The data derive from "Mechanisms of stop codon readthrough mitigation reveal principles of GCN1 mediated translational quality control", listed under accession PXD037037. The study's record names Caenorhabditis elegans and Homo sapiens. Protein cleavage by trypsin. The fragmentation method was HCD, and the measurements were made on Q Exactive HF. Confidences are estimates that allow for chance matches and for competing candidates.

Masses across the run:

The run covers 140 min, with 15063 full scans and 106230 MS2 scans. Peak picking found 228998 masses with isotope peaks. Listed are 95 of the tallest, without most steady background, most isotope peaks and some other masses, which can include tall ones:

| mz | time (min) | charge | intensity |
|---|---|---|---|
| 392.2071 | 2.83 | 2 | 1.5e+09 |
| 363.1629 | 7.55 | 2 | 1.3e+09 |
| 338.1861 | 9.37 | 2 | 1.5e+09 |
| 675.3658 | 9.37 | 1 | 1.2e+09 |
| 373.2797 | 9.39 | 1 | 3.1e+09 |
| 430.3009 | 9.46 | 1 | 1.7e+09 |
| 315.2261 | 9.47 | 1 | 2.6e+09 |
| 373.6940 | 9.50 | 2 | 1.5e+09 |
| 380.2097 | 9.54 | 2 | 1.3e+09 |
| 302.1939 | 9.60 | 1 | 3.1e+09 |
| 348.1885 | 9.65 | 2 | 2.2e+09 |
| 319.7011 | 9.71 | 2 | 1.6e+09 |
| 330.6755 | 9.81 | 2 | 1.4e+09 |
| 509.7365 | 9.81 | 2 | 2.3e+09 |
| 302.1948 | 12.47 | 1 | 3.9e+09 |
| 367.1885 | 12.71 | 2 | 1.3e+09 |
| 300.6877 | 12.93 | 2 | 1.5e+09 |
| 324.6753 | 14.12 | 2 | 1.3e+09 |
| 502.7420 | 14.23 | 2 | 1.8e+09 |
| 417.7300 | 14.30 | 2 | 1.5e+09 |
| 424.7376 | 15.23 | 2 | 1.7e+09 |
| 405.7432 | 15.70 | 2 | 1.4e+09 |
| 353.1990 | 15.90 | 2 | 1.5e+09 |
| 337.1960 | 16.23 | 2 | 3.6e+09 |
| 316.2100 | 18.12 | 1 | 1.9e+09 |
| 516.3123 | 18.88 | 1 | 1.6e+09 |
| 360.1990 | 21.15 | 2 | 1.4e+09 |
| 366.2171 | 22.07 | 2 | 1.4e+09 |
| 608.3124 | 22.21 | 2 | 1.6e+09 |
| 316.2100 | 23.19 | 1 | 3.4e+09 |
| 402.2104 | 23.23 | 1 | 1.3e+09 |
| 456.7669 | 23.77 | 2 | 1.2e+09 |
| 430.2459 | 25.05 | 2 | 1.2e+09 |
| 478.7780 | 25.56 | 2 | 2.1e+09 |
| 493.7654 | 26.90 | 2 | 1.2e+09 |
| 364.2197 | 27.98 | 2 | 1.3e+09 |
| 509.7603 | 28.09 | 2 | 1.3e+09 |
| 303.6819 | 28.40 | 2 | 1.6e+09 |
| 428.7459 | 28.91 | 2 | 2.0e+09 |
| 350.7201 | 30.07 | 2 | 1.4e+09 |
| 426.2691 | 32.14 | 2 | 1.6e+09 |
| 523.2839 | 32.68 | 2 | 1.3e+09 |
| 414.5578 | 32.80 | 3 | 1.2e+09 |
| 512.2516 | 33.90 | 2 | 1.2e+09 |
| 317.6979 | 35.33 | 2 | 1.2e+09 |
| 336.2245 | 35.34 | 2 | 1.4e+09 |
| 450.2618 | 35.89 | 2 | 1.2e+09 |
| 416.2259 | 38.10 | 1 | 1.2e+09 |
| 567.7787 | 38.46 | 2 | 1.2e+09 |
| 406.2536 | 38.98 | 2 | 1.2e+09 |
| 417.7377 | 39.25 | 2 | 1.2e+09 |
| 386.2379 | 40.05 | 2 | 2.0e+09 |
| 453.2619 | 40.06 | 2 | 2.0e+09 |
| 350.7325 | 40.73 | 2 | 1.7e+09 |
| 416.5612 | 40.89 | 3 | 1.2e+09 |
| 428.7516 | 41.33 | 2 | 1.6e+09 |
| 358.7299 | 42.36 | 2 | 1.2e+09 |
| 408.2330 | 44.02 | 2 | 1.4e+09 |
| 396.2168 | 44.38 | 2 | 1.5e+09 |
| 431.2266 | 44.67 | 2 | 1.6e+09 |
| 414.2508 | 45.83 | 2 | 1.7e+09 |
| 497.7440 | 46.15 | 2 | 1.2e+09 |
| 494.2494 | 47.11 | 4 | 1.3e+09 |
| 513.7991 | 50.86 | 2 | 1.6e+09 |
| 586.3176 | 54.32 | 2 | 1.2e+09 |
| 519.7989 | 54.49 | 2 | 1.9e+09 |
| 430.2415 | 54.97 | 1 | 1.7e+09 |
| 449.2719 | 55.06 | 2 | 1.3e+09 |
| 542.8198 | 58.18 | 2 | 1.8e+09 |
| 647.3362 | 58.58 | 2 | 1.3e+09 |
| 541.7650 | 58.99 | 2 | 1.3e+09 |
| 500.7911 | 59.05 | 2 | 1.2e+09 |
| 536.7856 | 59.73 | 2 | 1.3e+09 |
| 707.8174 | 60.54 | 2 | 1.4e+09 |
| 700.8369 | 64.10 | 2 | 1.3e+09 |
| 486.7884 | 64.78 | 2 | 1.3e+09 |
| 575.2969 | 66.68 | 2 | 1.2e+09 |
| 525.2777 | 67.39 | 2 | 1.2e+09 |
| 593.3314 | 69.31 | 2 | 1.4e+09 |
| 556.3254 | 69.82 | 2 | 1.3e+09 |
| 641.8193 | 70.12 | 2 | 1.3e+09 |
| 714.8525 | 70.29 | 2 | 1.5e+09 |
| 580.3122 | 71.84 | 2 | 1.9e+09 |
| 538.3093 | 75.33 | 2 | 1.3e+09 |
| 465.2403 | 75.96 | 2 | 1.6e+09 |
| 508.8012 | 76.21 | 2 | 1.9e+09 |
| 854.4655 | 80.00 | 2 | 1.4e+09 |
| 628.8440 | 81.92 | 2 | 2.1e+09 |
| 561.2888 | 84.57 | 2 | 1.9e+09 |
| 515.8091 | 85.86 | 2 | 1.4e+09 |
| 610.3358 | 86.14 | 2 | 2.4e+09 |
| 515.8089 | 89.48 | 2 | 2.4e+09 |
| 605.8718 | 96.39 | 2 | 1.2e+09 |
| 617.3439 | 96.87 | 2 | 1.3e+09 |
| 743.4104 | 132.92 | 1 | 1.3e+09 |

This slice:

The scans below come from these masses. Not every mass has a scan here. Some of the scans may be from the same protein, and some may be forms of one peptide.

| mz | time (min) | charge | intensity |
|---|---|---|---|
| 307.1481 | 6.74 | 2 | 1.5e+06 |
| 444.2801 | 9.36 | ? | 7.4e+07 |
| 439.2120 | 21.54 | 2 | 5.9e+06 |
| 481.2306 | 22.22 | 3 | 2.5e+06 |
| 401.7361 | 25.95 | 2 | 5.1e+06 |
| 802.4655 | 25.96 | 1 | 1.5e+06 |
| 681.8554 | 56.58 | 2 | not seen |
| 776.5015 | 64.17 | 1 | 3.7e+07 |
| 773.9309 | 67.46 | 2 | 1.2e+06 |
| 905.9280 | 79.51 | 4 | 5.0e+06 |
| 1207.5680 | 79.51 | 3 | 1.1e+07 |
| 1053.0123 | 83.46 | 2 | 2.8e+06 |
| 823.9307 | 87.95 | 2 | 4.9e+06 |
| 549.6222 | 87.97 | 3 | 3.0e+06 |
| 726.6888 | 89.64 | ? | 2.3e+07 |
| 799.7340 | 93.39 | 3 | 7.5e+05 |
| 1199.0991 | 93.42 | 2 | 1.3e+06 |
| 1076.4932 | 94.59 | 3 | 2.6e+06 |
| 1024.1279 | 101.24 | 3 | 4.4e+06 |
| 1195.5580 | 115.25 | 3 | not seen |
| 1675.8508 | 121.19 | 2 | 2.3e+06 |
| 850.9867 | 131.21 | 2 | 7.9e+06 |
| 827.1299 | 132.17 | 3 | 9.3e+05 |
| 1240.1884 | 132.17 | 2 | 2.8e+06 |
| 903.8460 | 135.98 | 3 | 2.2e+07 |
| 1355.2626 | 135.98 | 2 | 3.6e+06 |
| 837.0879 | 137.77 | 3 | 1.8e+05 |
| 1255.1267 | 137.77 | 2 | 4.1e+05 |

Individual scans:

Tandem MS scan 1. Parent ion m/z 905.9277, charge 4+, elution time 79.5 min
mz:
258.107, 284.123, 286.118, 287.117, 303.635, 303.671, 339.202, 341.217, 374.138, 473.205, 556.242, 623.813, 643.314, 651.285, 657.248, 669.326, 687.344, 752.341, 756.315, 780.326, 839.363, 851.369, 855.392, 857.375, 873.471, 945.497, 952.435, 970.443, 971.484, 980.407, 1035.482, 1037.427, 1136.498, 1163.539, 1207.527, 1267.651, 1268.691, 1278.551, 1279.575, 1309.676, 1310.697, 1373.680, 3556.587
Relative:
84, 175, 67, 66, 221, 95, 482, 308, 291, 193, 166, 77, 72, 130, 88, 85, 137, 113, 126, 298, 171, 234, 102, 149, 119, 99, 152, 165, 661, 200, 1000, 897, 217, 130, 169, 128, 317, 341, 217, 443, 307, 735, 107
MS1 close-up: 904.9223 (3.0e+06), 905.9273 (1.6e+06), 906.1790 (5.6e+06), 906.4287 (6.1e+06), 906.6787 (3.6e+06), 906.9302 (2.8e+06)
Ions assigned:
258.107 → internal QE
284.123 → internal PAD
339.202 → internal PLQ
374.138 → internal PEM[Oxidation]
473.205 → internal PEM[Oxidation]V
651.285 → b(5)
687.344 → y(13)^2
780.326 → b(6)
851.369 → b(7)
971.484 → y(10)-CH4SO
980.407 → b(8)
1035.482 → y(10)
1037.427 → b(9)
1136.498 → b(10)
1163.539 → y(11)
1207.527 → b(11)
1278.551 → b(12)
1309.676 → y(13)-CH4SO
1373.680 → y(13)
Putative peptide: HQQEQEAEGVAAPADPEM[Oxidation]VTLPLQPSSTM[Oxidation]GQVGR (0.90)

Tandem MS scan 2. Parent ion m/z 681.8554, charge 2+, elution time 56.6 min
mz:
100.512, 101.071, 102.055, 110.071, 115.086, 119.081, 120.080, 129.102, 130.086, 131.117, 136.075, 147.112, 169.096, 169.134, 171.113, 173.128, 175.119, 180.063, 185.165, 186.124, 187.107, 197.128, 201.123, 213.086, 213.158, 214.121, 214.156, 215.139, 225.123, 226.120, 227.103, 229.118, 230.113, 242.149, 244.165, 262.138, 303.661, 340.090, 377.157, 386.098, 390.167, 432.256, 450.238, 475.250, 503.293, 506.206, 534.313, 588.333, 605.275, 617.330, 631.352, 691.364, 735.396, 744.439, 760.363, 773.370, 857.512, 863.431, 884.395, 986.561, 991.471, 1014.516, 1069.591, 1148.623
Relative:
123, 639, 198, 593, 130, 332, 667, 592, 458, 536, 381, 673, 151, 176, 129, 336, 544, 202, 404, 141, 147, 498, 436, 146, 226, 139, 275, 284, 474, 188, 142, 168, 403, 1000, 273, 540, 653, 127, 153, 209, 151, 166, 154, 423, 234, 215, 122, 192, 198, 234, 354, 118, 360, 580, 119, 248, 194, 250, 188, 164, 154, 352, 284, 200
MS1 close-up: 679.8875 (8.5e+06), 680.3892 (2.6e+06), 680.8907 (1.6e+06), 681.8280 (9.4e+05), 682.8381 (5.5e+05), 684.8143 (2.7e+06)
Ions assigned:
101.071 → imm(Q)
102.055 → imm(E)
175.119 → y(1)
213.086 → b(2)-NH3
230.113 → b(2)
432.256 → y(4)
503.293 → y(5)
631.352 → y(6)
744.439 → y(7)
857.512 → y(8)
986.561 → y(9)
1069.591 → y(10)-CH4SO
Putative peptide: TQM[Oxidation]ELLQAGLSR (0.90)

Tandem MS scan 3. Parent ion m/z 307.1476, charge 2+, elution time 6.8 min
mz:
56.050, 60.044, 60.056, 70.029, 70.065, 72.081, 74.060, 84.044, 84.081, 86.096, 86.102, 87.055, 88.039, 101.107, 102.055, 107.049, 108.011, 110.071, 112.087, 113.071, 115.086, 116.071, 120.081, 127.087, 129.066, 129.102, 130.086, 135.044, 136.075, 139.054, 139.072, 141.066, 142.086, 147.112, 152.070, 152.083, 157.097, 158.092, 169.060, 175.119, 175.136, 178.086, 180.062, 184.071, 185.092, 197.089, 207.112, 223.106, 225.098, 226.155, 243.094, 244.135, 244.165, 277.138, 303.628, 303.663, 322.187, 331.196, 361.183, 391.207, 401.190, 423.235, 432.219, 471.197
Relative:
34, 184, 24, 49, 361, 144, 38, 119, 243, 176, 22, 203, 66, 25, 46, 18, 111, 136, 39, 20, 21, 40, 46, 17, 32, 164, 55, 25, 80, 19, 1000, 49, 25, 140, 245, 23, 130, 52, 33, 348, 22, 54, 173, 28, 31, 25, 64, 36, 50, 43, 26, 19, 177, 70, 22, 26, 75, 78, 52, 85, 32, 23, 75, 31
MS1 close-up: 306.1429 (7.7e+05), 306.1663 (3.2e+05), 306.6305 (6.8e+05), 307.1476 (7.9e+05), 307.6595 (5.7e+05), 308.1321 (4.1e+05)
Ions assigned: nothing assigned
Putative peptide: no reliable match

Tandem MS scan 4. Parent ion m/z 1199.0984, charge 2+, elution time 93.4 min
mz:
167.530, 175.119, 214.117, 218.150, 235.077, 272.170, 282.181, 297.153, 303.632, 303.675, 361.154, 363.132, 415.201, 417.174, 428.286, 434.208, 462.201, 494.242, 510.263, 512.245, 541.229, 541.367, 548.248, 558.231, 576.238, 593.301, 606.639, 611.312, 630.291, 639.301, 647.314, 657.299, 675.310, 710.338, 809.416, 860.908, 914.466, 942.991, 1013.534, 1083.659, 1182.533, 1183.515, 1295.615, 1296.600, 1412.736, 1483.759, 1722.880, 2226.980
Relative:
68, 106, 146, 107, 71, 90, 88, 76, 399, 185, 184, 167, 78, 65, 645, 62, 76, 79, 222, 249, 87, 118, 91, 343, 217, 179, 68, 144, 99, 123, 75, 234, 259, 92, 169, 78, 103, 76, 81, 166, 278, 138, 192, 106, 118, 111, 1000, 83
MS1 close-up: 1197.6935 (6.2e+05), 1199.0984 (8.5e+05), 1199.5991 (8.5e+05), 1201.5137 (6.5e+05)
Ions assigned:
214.117 → b(3)
218.150 → y(2)
282.181 → internal PIA
297.153 → b(4)-CH4SO
361.154 → b(4)
363.132 → internal M[Oxidation]SGA
428.286 → y(4)
510.263 → internal PAAAAQ
512.245 → b(7)-CH4SO
541.367 → y(5)
548.248 → a(7)
558.231 → b(7)-H2O
576.238 → b(7)
611.312 → b(8)-CH4SO
647.314 → a(8)
657.299 → b(8)-H2O
675.310 → b(8)
914.466 → y(8)
1013.534 → y(9)
1295.615 → b(15)-H2O
1296.600 → b(15)-NH3
1412.736 → y(13)
1483.759 → y(14)
1722.880 → y(17)
Putative peptide: GGVM[Oxidation]SGAVPAAAAQEAVEEDIPIAK (0.90)

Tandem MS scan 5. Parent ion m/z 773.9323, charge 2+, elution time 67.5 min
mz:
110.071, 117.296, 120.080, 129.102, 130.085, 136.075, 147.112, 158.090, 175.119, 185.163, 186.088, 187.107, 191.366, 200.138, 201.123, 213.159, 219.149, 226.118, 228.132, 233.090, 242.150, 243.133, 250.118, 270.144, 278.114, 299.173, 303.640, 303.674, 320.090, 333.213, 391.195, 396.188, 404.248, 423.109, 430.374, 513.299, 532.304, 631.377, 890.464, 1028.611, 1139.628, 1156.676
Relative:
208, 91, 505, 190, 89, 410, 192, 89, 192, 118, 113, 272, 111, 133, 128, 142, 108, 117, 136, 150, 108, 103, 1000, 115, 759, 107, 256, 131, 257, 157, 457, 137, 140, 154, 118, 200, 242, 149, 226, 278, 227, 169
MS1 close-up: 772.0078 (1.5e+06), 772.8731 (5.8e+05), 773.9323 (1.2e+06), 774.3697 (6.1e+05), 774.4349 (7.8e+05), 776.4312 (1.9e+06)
Ions assigned:
129.102 → y(1)-H2O
130.085 → y(1)-NH3
136.075 → imm(Y)
147.112 → y(1)
158.090 → internal QG-CO
185.163 → internal LV-CO
186.088 → internal QG
200.138 → internal IN-CO
213.159 → internal LV
228.132 → internal IN
242.150 → internal IQ
250.118 → a(2)
278.114 → b(2)
299.173 → internal IQG
333.213 → y(2)
391.195 → b(3)
404.248 → y(3)
532.304 → y(4)
631.377 → y(5)
1028.611 → y(9)
1139.628 → y(10)-NH3
1156.676 → y(10)
Putative peptide: NYIQGINLVQAK[Carboxymethyl]K (0.75)

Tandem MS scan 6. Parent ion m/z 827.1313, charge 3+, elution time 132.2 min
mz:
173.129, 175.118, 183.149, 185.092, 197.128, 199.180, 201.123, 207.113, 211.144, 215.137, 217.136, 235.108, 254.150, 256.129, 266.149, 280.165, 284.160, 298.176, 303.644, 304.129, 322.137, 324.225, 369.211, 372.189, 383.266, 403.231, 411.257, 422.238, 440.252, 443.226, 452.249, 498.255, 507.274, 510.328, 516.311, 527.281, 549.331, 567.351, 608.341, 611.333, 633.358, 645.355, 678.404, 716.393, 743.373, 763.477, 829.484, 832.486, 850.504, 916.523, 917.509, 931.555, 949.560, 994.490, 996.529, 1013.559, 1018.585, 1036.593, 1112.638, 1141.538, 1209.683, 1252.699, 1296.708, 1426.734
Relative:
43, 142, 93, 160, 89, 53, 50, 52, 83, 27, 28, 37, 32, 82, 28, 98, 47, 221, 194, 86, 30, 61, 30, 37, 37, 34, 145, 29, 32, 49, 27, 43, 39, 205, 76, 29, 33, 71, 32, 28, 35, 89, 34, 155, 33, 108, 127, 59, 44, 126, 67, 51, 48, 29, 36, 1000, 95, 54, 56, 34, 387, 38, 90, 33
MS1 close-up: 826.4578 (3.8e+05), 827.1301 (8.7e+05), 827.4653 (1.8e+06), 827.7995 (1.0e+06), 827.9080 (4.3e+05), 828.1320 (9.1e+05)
Ions assigned:
173.129 → internal SL-CO
175.118 → y(1)
183.149 → internal PL-CO
185.092 → b(2)
197.128 → internal PV
201.123 → internal SL
207.113 → internal SF-CO
211.144 → internal PL
235.108 → internal SF
254.150 → internal VGP
266.149 → internal PVS-H2O
280.165 → b(3)-H2O
284.160 → internal PVS
298.176 → b(3)
304.129 → internal SFS-H2O
322.137 → internal SFS
324.225 → internal PLL
369.211 → internal PSLA
383.266 → a(4)
403.231 → y(3)
411.257 → b(4)
498.255 → internal PSLAE
510.328 → b(5)
516.311 → y(4)
549.331 → b(6)-H2O
567.351 → b(6)
645.355 → y(5)
716.393 → y(6)
763.477 → b(8)
829.484 → y(7)
832.486 → b(9)-H2O
850.504 → b(9)
916.523 → y(8)
931.555 → b(10)-H2O
949.560 → b(10)
996.529 → y(9)-NH3
1013.559 → y(9)
1018.585 → b(11)-H2O
1036.593 → b(11)
1112.638 → y(10)
1209.683 → y(11)
1252.699 → b(13)-H2O
1296.708 → y(12)
1426.734 → y(13)-NH3
Putative peptide: SPLLVGPVSVSFSPVPSLAEIVER (0.99)

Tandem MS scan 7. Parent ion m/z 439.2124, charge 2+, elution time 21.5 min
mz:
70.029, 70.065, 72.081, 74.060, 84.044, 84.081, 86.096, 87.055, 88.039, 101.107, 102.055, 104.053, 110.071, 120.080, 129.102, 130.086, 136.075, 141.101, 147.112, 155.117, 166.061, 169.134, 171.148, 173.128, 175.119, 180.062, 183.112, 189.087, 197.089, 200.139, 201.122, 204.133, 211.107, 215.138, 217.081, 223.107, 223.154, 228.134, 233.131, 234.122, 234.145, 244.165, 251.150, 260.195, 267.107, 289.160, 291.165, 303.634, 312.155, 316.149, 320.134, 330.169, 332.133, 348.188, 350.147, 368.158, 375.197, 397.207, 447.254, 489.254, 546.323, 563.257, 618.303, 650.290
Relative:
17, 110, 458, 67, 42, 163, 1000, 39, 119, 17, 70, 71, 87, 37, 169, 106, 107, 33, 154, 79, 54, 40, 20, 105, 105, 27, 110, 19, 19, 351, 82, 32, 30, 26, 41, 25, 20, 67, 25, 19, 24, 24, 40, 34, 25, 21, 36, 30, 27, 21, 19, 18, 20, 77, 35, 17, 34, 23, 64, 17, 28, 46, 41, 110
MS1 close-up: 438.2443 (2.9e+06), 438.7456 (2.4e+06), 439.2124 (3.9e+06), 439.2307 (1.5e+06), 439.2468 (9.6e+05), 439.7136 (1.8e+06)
Ions assigned:
84.044 → imm(E-H2O)
86.096 → imm(L/I)
87.055 → a(1)
102.055 → imm(E)
104.053 → imm(M)
175.119 → y(1)
200.139 → a(2)
211.107 → b(2)-NH3
228.134 → b(2)
375.197 → y(3)
563.257 → y(5)
650.290 → y(6)
Putative peptide: NLSGMAER (0.90)
Another precursor seems to contribute: LSEVVGSGK (2+, m/z 438.24): y(1) 147.112, b(2) 201.122, y(2) 204.133, y(3) 291.165, y(4) 348.188, y(5) 447.254, y(6) 546.323

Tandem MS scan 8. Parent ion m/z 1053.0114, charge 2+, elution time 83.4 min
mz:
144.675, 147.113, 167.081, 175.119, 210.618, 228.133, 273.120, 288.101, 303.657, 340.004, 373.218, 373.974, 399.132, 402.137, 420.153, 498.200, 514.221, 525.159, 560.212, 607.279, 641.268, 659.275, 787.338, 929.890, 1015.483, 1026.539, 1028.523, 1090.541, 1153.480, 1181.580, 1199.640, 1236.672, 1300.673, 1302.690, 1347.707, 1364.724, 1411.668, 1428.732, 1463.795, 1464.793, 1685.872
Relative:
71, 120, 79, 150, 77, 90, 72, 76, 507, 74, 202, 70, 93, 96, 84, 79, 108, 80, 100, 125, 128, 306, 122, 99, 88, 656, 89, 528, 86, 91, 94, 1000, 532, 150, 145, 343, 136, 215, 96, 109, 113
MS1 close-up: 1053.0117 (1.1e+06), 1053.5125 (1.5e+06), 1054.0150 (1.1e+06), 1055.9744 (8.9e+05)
Ions assigned:
175.119 → y(1)
273.120 → b(3)
373.218 → y(3)
420.153 → b(4)
514.221 → b(6)-CH4SO
560.212 → b(6)-H2O
607.279 → y(5)
659.275 → b(7)-H2O
787.338 → b(8)-H2O
1015.483 → b(10)
1026.539 → y(9)-CH4SO
1090.541 → y(9)
1236.672 → y(11)-CH4SO
1300.673 → y(11)
1364.724 → y(12)-CH4SO
1428.732 → y(12)
1463.795 → y(13)-CH4SO
1464.793 → y(13)-CH4SO 13C
1685.872 → y(15)
Putative peptide: GSQM[Oxidation]GTVQPIPC[Carbamidomethyl]LLSM[Oxidation]PTR (0.90)

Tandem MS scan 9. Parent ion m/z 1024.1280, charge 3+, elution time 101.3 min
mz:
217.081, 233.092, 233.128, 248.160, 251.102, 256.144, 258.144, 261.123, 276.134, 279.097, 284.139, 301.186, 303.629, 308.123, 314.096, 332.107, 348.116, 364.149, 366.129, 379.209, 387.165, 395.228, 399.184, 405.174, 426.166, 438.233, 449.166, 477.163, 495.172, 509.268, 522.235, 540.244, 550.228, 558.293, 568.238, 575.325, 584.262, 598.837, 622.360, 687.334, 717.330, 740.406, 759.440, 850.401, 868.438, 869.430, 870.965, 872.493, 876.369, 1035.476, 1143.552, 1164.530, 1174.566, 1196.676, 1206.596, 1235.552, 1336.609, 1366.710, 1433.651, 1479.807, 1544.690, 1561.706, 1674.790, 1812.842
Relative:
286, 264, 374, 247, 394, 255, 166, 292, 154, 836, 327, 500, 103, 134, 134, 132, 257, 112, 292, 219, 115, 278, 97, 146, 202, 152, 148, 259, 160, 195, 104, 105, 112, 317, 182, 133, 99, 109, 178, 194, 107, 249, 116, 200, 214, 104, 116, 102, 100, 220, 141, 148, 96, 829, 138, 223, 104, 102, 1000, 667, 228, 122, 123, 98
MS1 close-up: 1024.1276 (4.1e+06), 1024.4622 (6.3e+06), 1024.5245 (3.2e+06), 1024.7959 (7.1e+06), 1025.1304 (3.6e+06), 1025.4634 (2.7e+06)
Ions assigned:
248.160 → y(2)
251.102 → a(2)
279.097 → b(2)
314.096 → internal DSE-H2O
332.107 → internal DSE
348.116 → b(3)-H2O
364.149 → internal SEF
366.129 → b(3)
379.209 → internal LQH
395.228 → y(3)
399.184 → internal PTAE
477.163 → b(4)-H2O
495.172 → b(4)
558.293 → y(4)
584.262 → internal PTAENA
687.334 → y(5)
717.330 → y(12)^2
850.401 → y(6)
1035.476 → y(8)
1164.530 → y(9)
1235.552 → y(10)
1336.609 → y(11)
1433.651 → y(12)
1544.690 → y(13)-NH3
1561.706 → y(13)
1674.790 → y(14)
Putative peptide: YDSEFQTM[Oxidation]LQHLQPTAENAYEYFTK (0.99)
Another precursor seems to contribute: YGSPYPWPLNHILAYQK (2+, m/z 1024.02): b(3) 308.123, b(4) 405.174, y(3) 438.233, y(4) 509.268, b(5) 568.238, y(5) 622.360, y(7) 872.493, y(10) 1196.676, y(12) 1479.807

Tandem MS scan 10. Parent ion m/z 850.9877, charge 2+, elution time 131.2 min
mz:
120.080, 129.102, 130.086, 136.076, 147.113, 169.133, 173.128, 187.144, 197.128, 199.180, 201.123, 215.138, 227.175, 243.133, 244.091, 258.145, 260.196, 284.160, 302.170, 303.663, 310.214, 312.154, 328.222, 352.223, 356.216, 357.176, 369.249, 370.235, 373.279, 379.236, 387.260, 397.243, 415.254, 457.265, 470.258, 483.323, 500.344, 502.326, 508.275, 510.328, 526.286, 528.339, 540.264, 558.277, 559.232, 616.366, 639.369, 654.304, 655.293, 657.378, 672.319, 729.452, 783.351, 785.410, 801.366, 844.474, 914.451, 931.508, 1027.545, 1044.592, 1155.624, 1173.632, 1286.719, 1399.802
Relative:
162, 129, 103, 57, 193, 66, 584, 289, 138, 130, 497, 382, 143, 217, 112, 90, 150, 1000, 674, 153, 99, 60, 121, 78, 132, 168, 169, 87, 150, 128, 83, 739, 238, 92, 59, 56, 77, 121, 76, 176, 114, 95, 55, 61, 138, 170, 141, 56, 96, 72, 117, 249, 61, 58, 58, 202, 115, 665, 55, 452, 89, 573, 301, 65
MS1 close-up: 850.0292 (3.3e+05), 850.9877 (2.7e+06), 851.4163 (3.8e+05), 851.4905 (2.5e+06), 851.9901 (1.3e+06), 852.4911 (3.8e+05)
Ions assigned:
129.102 → y(1)-H2O
130.086 → y(1)-NH3
147.113 → y(1)
173.128 → a(2)
187.144 → internal LT-CO
197.128 → internal LT-H2O
199.180 → internal LL-CO
201.123 → b(2)
215.138 → internal LT
227.175 → internal LL
243.133 → internal LE
244.091 → internal NE
260.196 → y(2)
284.160 → b(3)-H2O
302.170 → b(3)
310.214 → internal LTL-H2O
328.222 → internal LTL
356.216 → internal LLE
357.176 → internal LNE
373.279 → y(3)
387.260 → a(4)
397.243 → b(4)-H2O
415.254 → b(4)
457.265 → internal TLLE
470.258 → internal LNEL
500.344 → a(5)
502.326 → y(4)
510.328 → b(5)-H2O
528.339 → b(5)
616.366 → y(5)
639.369 → b(6)-H2O
657.378 → b(6)
729.452 → y(6)
844.474 → y(7)
931.508 → y(8)
1044.592 → y(9)
1155.624 → y(10)-H2O
1173.632 → y(10)
1286.719 → y(11)
1399.802 → y(12)
Putative peptide: SLTLLEISDLNELLK (0.99)

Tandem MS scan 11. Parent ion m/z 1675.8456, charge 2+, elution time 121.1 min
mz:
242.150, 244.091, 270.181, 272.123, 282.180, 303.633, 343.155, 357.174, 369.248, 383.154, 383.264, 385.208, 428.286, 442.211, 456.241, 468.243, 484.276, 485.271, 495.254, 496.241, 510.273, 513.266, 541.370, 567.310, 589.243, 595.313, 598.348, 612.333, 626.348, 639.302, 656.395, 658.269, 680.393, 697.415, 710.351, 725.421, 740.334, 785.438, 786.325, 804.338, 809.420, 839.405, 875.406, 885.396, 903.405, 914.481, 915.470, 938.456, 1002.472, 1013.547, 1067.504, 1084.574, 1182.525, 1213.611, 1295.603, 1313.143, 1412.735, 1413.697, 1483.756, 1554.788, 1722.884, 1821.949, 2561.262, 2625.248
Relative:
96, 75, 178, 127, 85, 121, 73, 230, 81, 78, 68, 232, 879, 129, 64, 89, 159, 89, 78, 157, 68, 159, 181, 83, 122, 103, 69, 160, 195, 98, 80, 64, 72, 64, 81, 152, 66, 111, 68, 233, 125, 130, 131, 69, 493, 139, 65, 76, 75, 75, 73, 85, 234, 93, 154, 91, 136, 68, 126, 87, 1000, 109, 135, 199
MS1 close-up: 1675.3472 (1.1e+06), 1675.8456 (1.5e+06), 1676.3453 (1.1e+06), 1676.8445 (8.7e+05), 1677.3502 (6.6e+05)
Ions assigned:
242.150 → b(2)
244.091 → internal QD
270.181 → internal VGL
272.123 → internal DVG
282.180 → internal PIA
357.174 → b(3)
369.248 → internal VGLV
385.208 → internal DVGL
428.286 → y(4)
442.211 → internal PMGGV
456.241 → b(4)
485.271 → a(5)
495.254 → b(5)-H2O
496.241 → b(5)-NH3
513.266 → b(5)
541.370 → y(5)
589.243 → internal PMGGVM[Oxidation]
626.348 → b(6)
656.395 → y(6)
725.421 → b(7)
785.438 → y(7)
914.481 → y(8)
1013.547 → y(9)
1084.574 → y(10)
1213.611 → y(11)
1313.143 → y(27)^2
1412.735 → y(13)
1483.756 → y(14)
1554.788 → y(15)
1722.884 → y(17)
1821.949 → y(18)
2625.248 → y(27)
Putative peptide: IQDVGLVPMGGVM[Oxidation]SGAVPAAAAQEAVEEDIPIAK with an M+1 precursor (0.50); or IQDVGLVPM[Oxidation]GGVMSGAVPAAAAQEAVEEDIPIAK with an M+1 precursor (0.50)

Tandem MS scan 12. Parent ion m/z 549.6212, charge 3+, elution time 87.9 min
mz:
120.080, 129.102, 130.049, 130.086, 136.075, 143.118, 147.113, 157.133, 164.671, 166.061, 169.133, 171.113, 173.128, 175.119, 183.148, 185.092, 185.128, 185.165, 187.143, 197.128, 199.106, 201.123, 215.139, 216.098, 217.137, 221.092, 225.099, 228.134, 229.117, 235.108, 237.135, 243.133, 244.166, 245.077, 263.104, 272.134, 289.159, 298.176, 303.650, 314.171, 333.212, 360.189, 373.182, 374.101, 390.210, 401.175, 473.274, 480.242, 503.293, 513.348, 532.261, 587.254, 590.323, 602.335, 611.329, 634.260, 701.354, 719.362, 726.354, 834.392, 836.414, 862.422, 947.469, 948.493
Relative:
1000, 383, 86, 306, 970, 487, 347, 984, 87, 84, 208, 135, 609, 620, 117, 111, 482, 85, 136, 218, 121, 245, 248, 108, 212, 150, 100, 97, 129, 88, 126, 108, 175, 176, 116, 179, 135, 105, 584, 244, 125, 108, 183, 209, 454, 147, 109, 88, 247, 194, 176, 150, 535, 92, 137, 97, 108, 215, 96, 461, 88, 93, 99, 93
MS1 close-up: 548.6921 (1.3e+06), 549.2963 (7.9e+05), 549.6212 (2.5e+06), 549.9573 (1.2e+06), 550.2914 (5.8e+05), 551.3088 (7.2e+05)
Ions assigned:
157.133 → a(2)
175.119 → y(1)
185.128 → b(2)
272.134 → y(2)-NH3
289.159 → y(2)
314.171 → b(3)
360.189 → y(6)^2
373.182 → y(3)-NH3
390.210 → y(3)
503.293 → y(4)
590.323 → y(5)
701.354 → y(6)-H2O
719.362 → y(6)
834.392 → y(7)
947.469 → y(8)
Putative peptide: AIELATTLDESLTNR (0.99)

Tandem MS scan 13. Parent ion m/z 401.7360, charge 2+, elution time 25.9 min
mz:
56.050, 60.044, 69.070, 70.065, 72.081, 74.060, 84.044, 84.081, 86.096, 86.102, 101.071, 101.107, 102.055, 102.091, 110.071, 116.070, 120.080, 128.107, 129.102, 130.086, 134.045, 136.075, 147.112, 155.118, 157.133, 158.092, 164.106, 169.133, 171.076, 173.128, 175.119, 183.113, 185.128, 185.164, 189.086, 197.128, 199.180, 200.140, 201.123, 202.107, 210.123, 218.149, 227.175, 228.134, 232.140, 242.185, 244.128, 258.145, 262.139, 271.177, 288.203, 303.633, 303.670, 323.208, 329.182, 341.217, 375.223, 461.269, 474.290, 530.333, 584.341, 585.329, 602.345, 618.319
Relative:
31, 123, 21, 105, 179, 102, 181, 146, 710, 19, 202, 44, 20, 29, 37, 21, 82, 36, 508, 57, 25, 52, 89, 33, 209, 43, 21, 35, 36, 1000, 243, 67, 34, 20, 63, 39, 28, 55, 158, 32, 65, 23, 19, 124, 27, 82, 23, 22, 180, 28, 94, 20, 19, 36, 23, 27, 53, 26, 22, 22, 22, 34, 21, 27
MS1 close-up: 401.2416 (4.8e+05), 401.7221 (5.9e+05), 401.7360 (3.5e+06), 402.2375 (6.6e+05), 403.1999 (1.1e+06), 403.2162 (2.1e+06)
Ions assigned:
72.081 → imm(V)
74.060 → a(1)
84.044 → imm(Q-NH3)
84.081 → imm(K-NH3)
86.096 → imm(L/I)
101.071 → imm(Q)
101.107 → imm(K)
134.045 → y(1)
173.128 → a(2)
183.113 → b(2)-H2O
200.140 → internal VQ-CO
201.123 → b(2)
228.134 → internal VQ
242.185 → internal IK
244.128 → y(2)-H2O
262.139 → y(2)
329.182 → b(3)
341.217 → internal QVI
375.223 → y(3)
474.290 → y(4)
584.341 → y(5)-H2O
585.329 → y(5)-NH3
602.345 → y(5)
Putative peptide: TVQVIKD (0.99)

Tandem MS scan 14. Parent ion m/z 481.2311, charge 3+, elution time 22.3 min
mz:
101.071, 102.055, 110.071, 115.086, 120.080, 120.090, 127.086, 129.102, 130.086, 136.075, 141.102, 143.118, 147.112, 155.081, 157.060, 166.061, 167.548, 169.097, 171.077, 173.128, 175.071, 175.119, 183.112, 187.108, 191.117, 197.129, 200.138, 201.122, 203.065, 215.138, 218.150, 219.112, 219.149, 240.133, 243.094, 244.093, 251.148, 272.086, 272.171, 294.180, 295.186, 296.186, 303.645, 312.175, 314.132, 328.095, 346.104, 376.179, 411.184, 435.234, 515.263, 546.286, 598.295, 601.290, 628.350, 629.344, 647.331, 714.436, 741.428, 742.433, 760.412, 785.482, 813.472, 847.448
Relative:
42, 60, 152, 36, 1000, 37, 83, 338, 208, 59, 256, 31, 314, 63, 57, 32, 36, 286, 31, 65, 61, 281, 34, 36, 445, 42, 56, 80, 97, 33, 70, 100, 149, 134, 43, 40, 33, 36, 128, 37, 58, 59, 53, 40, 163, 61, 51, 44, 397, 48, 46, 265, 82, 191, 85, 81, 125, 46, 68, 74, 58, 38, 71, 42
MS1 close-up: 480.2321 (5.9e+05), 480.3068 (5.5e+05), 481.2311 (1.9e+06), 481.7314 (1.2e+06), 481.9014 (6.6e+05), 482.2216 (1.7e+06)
Ions assigned:
110.071 → imm(H)
120.080 → imm(F)
175.119 → y(1)
191.117 → a(2)
219.112 → b(2)
312.175 → y(2)
546.286 → y(4)
647.331 → y(5)
760.412 → y(6)
847.448 → y(7)
Putative peptide: AFSDSSSLTPHHR (0.99)

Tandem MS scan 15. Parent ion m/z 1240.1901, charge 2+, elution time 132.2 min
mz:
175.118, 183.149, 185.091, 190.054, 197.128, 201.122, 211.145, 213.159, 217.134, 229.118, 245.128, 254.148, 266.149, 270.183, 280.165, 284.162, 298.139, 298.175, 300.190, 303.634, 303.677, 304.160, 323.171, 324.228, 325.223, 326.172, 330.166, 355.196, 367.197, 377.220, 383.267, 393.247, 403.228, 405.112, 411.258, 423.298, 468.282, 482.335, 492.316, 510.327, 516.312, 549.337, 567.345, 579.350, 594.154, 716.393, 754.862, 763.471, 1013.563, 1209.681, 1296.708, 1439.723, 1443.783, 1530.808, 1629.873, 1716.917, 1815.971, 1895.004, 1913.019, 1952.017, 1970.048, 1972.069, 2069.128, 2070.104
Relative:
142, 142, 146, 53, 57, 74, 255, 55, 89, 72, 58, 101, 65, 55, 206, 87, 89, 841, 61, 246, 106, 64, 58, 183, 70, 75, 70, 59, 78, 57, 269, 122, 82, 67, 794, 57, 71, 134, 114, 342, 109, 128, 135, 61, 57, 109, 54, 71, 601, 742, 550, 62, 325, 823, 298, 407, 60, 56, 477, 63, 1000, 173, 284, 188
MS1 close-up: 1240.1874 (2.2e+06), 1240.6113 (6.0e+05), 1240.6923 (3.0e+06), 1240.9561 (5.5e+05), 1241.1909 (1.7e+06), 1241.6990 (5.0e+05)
Same neutral mass as scan 6, in a different charge state and at about the same time. Recurring here: scan 6's b(8), y(1), y(3), y(4), y(6), y(9), y(11) and y(12).
Ions assigned:
175.118 → y(1)
183.149 → internal PL-CO
185.091 → b(2)
197.128 → internal PV
201.122 → internal SL
211.145 → internal PL
213.159 → internal LV
229.118 → internal VE
254.148 → internal VGP
266.149 → internal PVS-H2O
270.183 → a(3)
280.165 → b(3)-H2O
284.162 → internal PVS
298.175 → b(3)
304.160 → y(2)
324.228 → internal PLL
383.267 → a(4)
393.247 → b(4)-H2O
403.228 → y(3)
411.258 → b(4)
423.298 → internal PLLV
482.335 → a(5)
492.316 → b(5)-H2O
510.327 → b(5)
516.312 → y(4)
549.337 → b(6)-H2O
567.345 → b(6)
716.393 → y(6)
763.471 → b(8)
1013.563 → y(9)
1209.681 → y(11)
1296.708 → y(12)
1443.783 → y(13)
1530.808 → y(14)
1629.873 → y(15)
1716.917 → y(16)
1815.971 → y(17)
1895.004 → y(18)-H2O
1913.019 → y(18)
1952.017 → y(19)-H2O
1970.048 → y(19)
2069.128 → y(20)
Putative peptide: SPLLVGPVSVSFSPVPSLAEIVER (0.99)

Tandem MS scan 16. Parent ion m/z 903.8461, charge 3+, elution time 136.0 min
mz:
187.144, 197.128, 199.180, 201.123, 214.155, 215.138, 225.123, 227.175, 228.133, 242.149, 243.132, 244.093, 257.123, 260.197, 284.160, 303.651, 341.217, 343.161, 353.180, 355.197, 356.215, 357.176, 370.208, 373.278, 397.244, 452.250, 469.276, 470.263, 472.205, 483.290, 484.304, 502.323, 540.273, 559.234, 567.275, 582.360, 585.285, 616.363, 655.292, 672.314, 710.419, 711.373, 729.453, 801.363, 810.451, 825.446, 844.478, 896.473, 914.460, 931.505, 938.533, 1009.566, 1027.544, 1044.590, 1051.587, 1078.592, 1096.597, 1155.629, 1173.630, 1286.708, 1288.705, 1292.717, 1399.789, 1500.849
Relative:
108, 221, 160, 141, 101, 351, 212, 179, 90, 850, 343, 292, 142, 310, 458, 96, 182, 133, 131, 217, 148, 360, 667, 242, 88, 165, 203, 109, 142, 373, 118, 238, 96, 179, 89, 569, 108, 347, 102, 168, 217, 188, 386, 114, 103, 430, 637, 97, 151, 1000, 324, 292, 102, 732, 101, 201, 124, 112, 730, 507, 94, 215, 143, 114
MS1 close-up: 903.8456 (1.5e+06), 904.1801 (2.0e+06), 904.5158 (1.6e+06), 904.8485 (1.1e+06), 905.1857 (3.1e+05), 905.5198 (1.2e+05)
Relative to scan 10, this peptide measures about 1008.56 Da heavier. Recurring here: that scan's y(5), y(6), y(7), y(8), y(9), y(10), y(11) and y(12).
Ions assigned:
187.144 → y(3)^2
197.128 → internal LT-H2O
199.180 → internal LL-CO
201.123 → internal SL
214.155 → a(2)
215.138 → internal LT
225.123 → b(2)-NH3
227.175 → internal LL
228.133 → internal VQ
242.149 → b(2)
243.132 → internal LE
244.093 → internal QD
257.123 → internal QQ
260.197 → y(2)
341.217 → internal QLV
343.161 → internal VQD
353.180 → b(3)-NH3
356.215 → internal LLE
357.176 → internal QDI
370.208 → b(3)
373.278 → y(3)
469.276 → internal QQLV
470.263 → internal LNEL
472.205 → internal DLNE
483.290 → b(4)
484.304 → y(4)-H2O
502.323 → y(4)
582.360 → b(5)
616.363 → y(5)
710.419 → b(6)
729.453 → y(6)
825.446 → b(7)
844.478 → y(7)
931.505 → y(8)
938.533 → b(8)
1009.566 → b(9)
1044.590 → y(9)
1078.592 → b(10)-H2O
1096.597 → b(10)
1155.629 → y(10)-H2O
1173.630 → y(10)
1286.708 → y(11)
1292.717 → b(12)-H2O
1399.789 → y(12)
1500.849 → y(13)
Putative peptide: IQQLVQDIASLTLLEISDLNELLK (0.99)

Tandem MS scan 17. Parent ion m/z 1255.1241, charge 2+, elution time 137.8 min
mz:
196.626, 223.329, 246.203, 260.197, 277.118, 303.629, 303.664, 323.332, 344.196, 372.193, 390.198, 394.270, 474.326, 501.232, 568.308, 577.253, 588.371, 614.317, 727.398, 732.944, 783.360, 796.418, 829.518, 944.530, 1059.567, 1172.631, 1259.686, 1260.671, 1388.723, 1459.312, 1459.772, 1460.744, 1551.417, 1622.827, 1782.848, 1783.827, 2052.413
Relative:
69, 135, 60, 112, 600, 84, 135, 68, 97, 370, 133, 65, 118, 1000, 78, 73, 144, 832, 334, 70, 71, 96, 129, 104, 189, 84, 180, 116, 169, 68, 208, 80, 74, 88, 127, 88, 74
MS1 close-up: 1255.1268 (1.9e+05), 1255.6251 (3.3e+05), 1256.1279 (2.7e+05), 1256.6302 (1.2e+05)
Ions assigned:
260.197 → y(2)
277.118 → internal FE
344.196 → a(3)
372.193 → b(3)
474.326 → y(4)
501.232 → b(4)
588.371 → y(5)
614.317 → b(5)
727.398 → b(6)
829.518 → y(7)
944.530 → y(8)
1059.567 → y(9)
1172.631 → y(10)
1259.686 → y(11)
1388.723 → y(12)
1459.772 → y(13)
1622.827 → y(14)
1782.848 → y(15)
Putative peptide: [Gln->pyro-Glu]-QLFELLC[Carbamidomethyl]YAESIDDQLNTLLK (0.99)

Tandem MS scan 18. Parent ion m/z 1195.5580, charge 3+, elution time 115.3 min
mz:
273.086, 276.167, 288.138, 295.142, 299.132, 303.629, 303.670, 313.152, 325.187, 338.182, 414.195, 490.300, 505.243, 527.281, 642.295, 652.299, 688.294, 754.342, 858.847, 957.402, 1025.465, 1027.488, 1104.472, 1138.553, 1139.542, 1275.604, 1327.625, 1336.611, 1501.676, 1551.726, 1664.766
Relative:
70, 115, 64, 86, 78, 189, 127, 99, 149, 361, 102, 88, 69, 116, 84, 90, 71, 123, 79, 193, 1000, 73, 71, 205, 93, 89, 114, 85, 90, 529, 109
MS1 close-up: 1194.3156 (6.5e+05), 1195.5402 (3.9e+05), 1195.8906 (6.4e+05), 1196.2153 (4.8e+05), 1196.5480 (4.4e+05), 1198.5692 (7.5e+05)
Ions assigned: nothing assigned
Putative peptide: no peptide assigned

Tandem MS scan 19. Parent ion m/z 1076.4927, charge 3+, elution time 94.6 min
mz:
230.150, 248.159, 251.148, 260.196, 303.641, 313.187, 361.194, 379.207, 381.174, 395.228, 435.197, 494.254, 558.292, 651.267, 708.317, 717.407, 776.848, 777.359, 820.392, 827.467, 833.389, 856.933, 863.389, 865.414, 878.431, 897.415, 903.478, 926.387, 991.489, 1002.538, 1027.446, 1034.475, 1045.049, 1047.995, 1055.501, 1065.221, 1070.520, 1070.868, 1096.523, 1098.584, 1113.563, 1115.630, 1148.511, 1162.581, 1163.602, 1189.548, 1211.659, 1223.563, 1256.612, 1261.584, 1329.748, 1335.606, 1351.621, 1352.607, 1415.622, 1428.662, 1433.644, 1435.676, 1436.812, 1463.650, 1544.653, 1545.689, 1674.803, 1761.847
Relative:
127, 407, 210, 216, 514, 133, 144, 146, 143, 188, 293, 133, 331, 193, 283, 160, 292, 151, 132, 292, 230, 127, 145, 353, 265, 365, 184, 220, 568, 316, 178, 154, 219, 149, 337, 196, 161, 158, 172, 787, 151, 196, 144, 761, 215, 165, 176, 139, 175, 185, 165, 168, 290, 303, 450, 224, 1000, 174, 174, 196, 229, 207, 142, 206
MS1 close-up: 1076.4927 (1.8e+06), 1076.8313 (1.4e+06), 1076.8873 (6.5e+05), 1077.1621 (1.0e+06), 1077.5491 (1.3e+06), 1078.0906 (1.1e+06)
Ions assigned:
230.150 → y(2)-H2O
248.159 → y(2)
379.207 → internal LQH
395.228 → y(3)
435.197 → b(3)
558.292 → y(4)
651.267 → b(5)
708.317 → b(11)^2
776.848 → b(12)^2
833.389 → b(13)^2
897.415 → b(14)^2
926.387 → b(7)
1027.446 → b(8)
1096.523 → b(18)^2
1223.563 → b(10)-CH4SO
1261.584 → b(21)-H2O^2
1351.621 → b(11)-CH4SO
1415.622 → b(11)
1433.644 → y(12)
1674.803 → y(14)
Putative peptide: RYDSEFQTM[Oxidation]LQHLQPTAENAYEYFTK with an M+1 precursor (0.90)

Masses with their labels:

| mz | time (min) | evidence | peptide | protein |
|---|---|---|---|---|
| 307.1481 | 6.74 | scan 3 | unlabelled | - |
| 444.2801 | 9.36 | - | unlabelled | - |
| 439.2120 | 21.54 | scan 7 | NLSGMAER | MKRN2 |
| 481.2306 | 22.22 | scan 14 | AFSDSSSLTPHHR | ZNF483 |
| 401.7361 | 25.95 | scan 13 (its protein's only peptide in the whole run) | TVQVIKD | CRLS1 (rests on one peptide) |
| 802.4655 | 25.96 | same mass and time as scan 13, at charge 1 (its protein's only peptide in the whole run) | TVQVIKD | CRLS1 (rests on one peptide) |
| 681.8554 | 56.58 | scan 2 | TQM[Oxidation]ELLQAGLSR | CHD7 |
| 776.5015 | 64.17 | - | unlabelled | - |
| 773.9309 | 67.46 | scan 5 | NYIQGINLVQAK[Carboxymethyl]K (uncertain) | MRPL12, if the peptide is right |
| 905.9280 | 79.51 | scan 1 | HQQEQEAEGVAAPADPEM[Oxidation]VTLPLQPSSTM[Oxidation]GQVGR | BAK1 |
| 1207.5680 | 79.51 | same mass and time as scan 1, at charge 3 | HQQEQEAEGVAAPADPEM[Oxidation]VTLPLQPSSTM[Oxidation]GQVGR | BAK1 |
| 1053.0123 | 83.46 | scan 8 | GSQM[Oxidation]GTVQPIPC[Carbamidomethyl]LLSM[Oxidation]PTR | FAM120A |
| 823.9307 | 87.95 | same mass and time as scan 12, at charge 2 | AIELATTLDESLTNR | NAA15 |
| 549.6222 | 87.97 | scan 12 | AIELATTLDESLTNR | NAA15 |
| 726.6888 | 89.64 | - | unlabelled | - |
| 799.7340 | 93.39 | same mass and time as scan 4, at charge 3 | GGVM[Oxidation]SGAVPAAAAQEAVEEDIPIAK | MRPL12 |
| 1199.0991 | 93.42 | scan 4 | GGVM[Oxidation]SGAVPAAAAQEAVEEDIPIAK | MRPL12 |
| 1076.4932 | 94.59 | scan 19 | RYDSEFQTM[Oxidation]LQHLQPTAENAYEYFTK with an M+1 precursor | BAK1 |
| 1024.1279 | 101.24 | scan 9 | YDSEFQTM[Oxidation]LQHLQPTAENAYEYFTK | BAK1 |
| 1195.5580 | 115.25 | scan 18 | unlabelled | - |
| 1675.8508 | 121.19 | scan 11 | IQDVGLVPMGGVM[Oxidation]SGAVPAAAAQEAVEEDIPIAK with an M+1 precursor (site uncertain) | MRPL12 |
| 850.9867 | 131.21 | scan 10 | SLTLLEISDLNELLK | MRPL12 |
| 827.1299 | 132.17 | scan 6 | SPLLVGPVSVSFSPVPSLAEIVER | B4GALT3 |
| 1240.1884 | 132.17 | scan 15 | SPLLVGPVSVSFSPVPSLAEIVER | B4GALT3 |
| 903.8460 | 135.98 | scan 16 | IQQLVQDIASLTLLEISDLNELLK | MRPL12 |
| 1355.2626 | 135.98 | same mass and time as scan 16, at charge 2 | IQQLVQDIASLTLLEISDLNELLK | MRPL12 |
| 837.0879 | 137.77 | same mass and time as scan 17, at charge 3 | [Gln->pyro-Glu]-QLFELLC[Carbamidomethyl]YAESIDDQLNTLLK | MTPAP |
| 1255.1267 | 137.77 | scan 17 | [Gln->pyro-Glu]-QLFELLC[Carbamidomethyl]YAESIDDQLNTLLK | MTPAP |

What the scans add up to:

- Scans 1, 9 and 19: 3 peptides of Bcl-2 homologous antagonist/killer (BAK1, Q16611, Homo sapiens). These scans cover residues 43-76 and 88-113 of its 211 residues.
- Scans 4, 10, 11 and 16: 4 peptides of Large ribosomal subunit protein bL12m (MRPL12, P52815, Homo sapiens). These scans cover residues 64-87 and 92-125 of its 198 residues. Scan 5 may belong here too.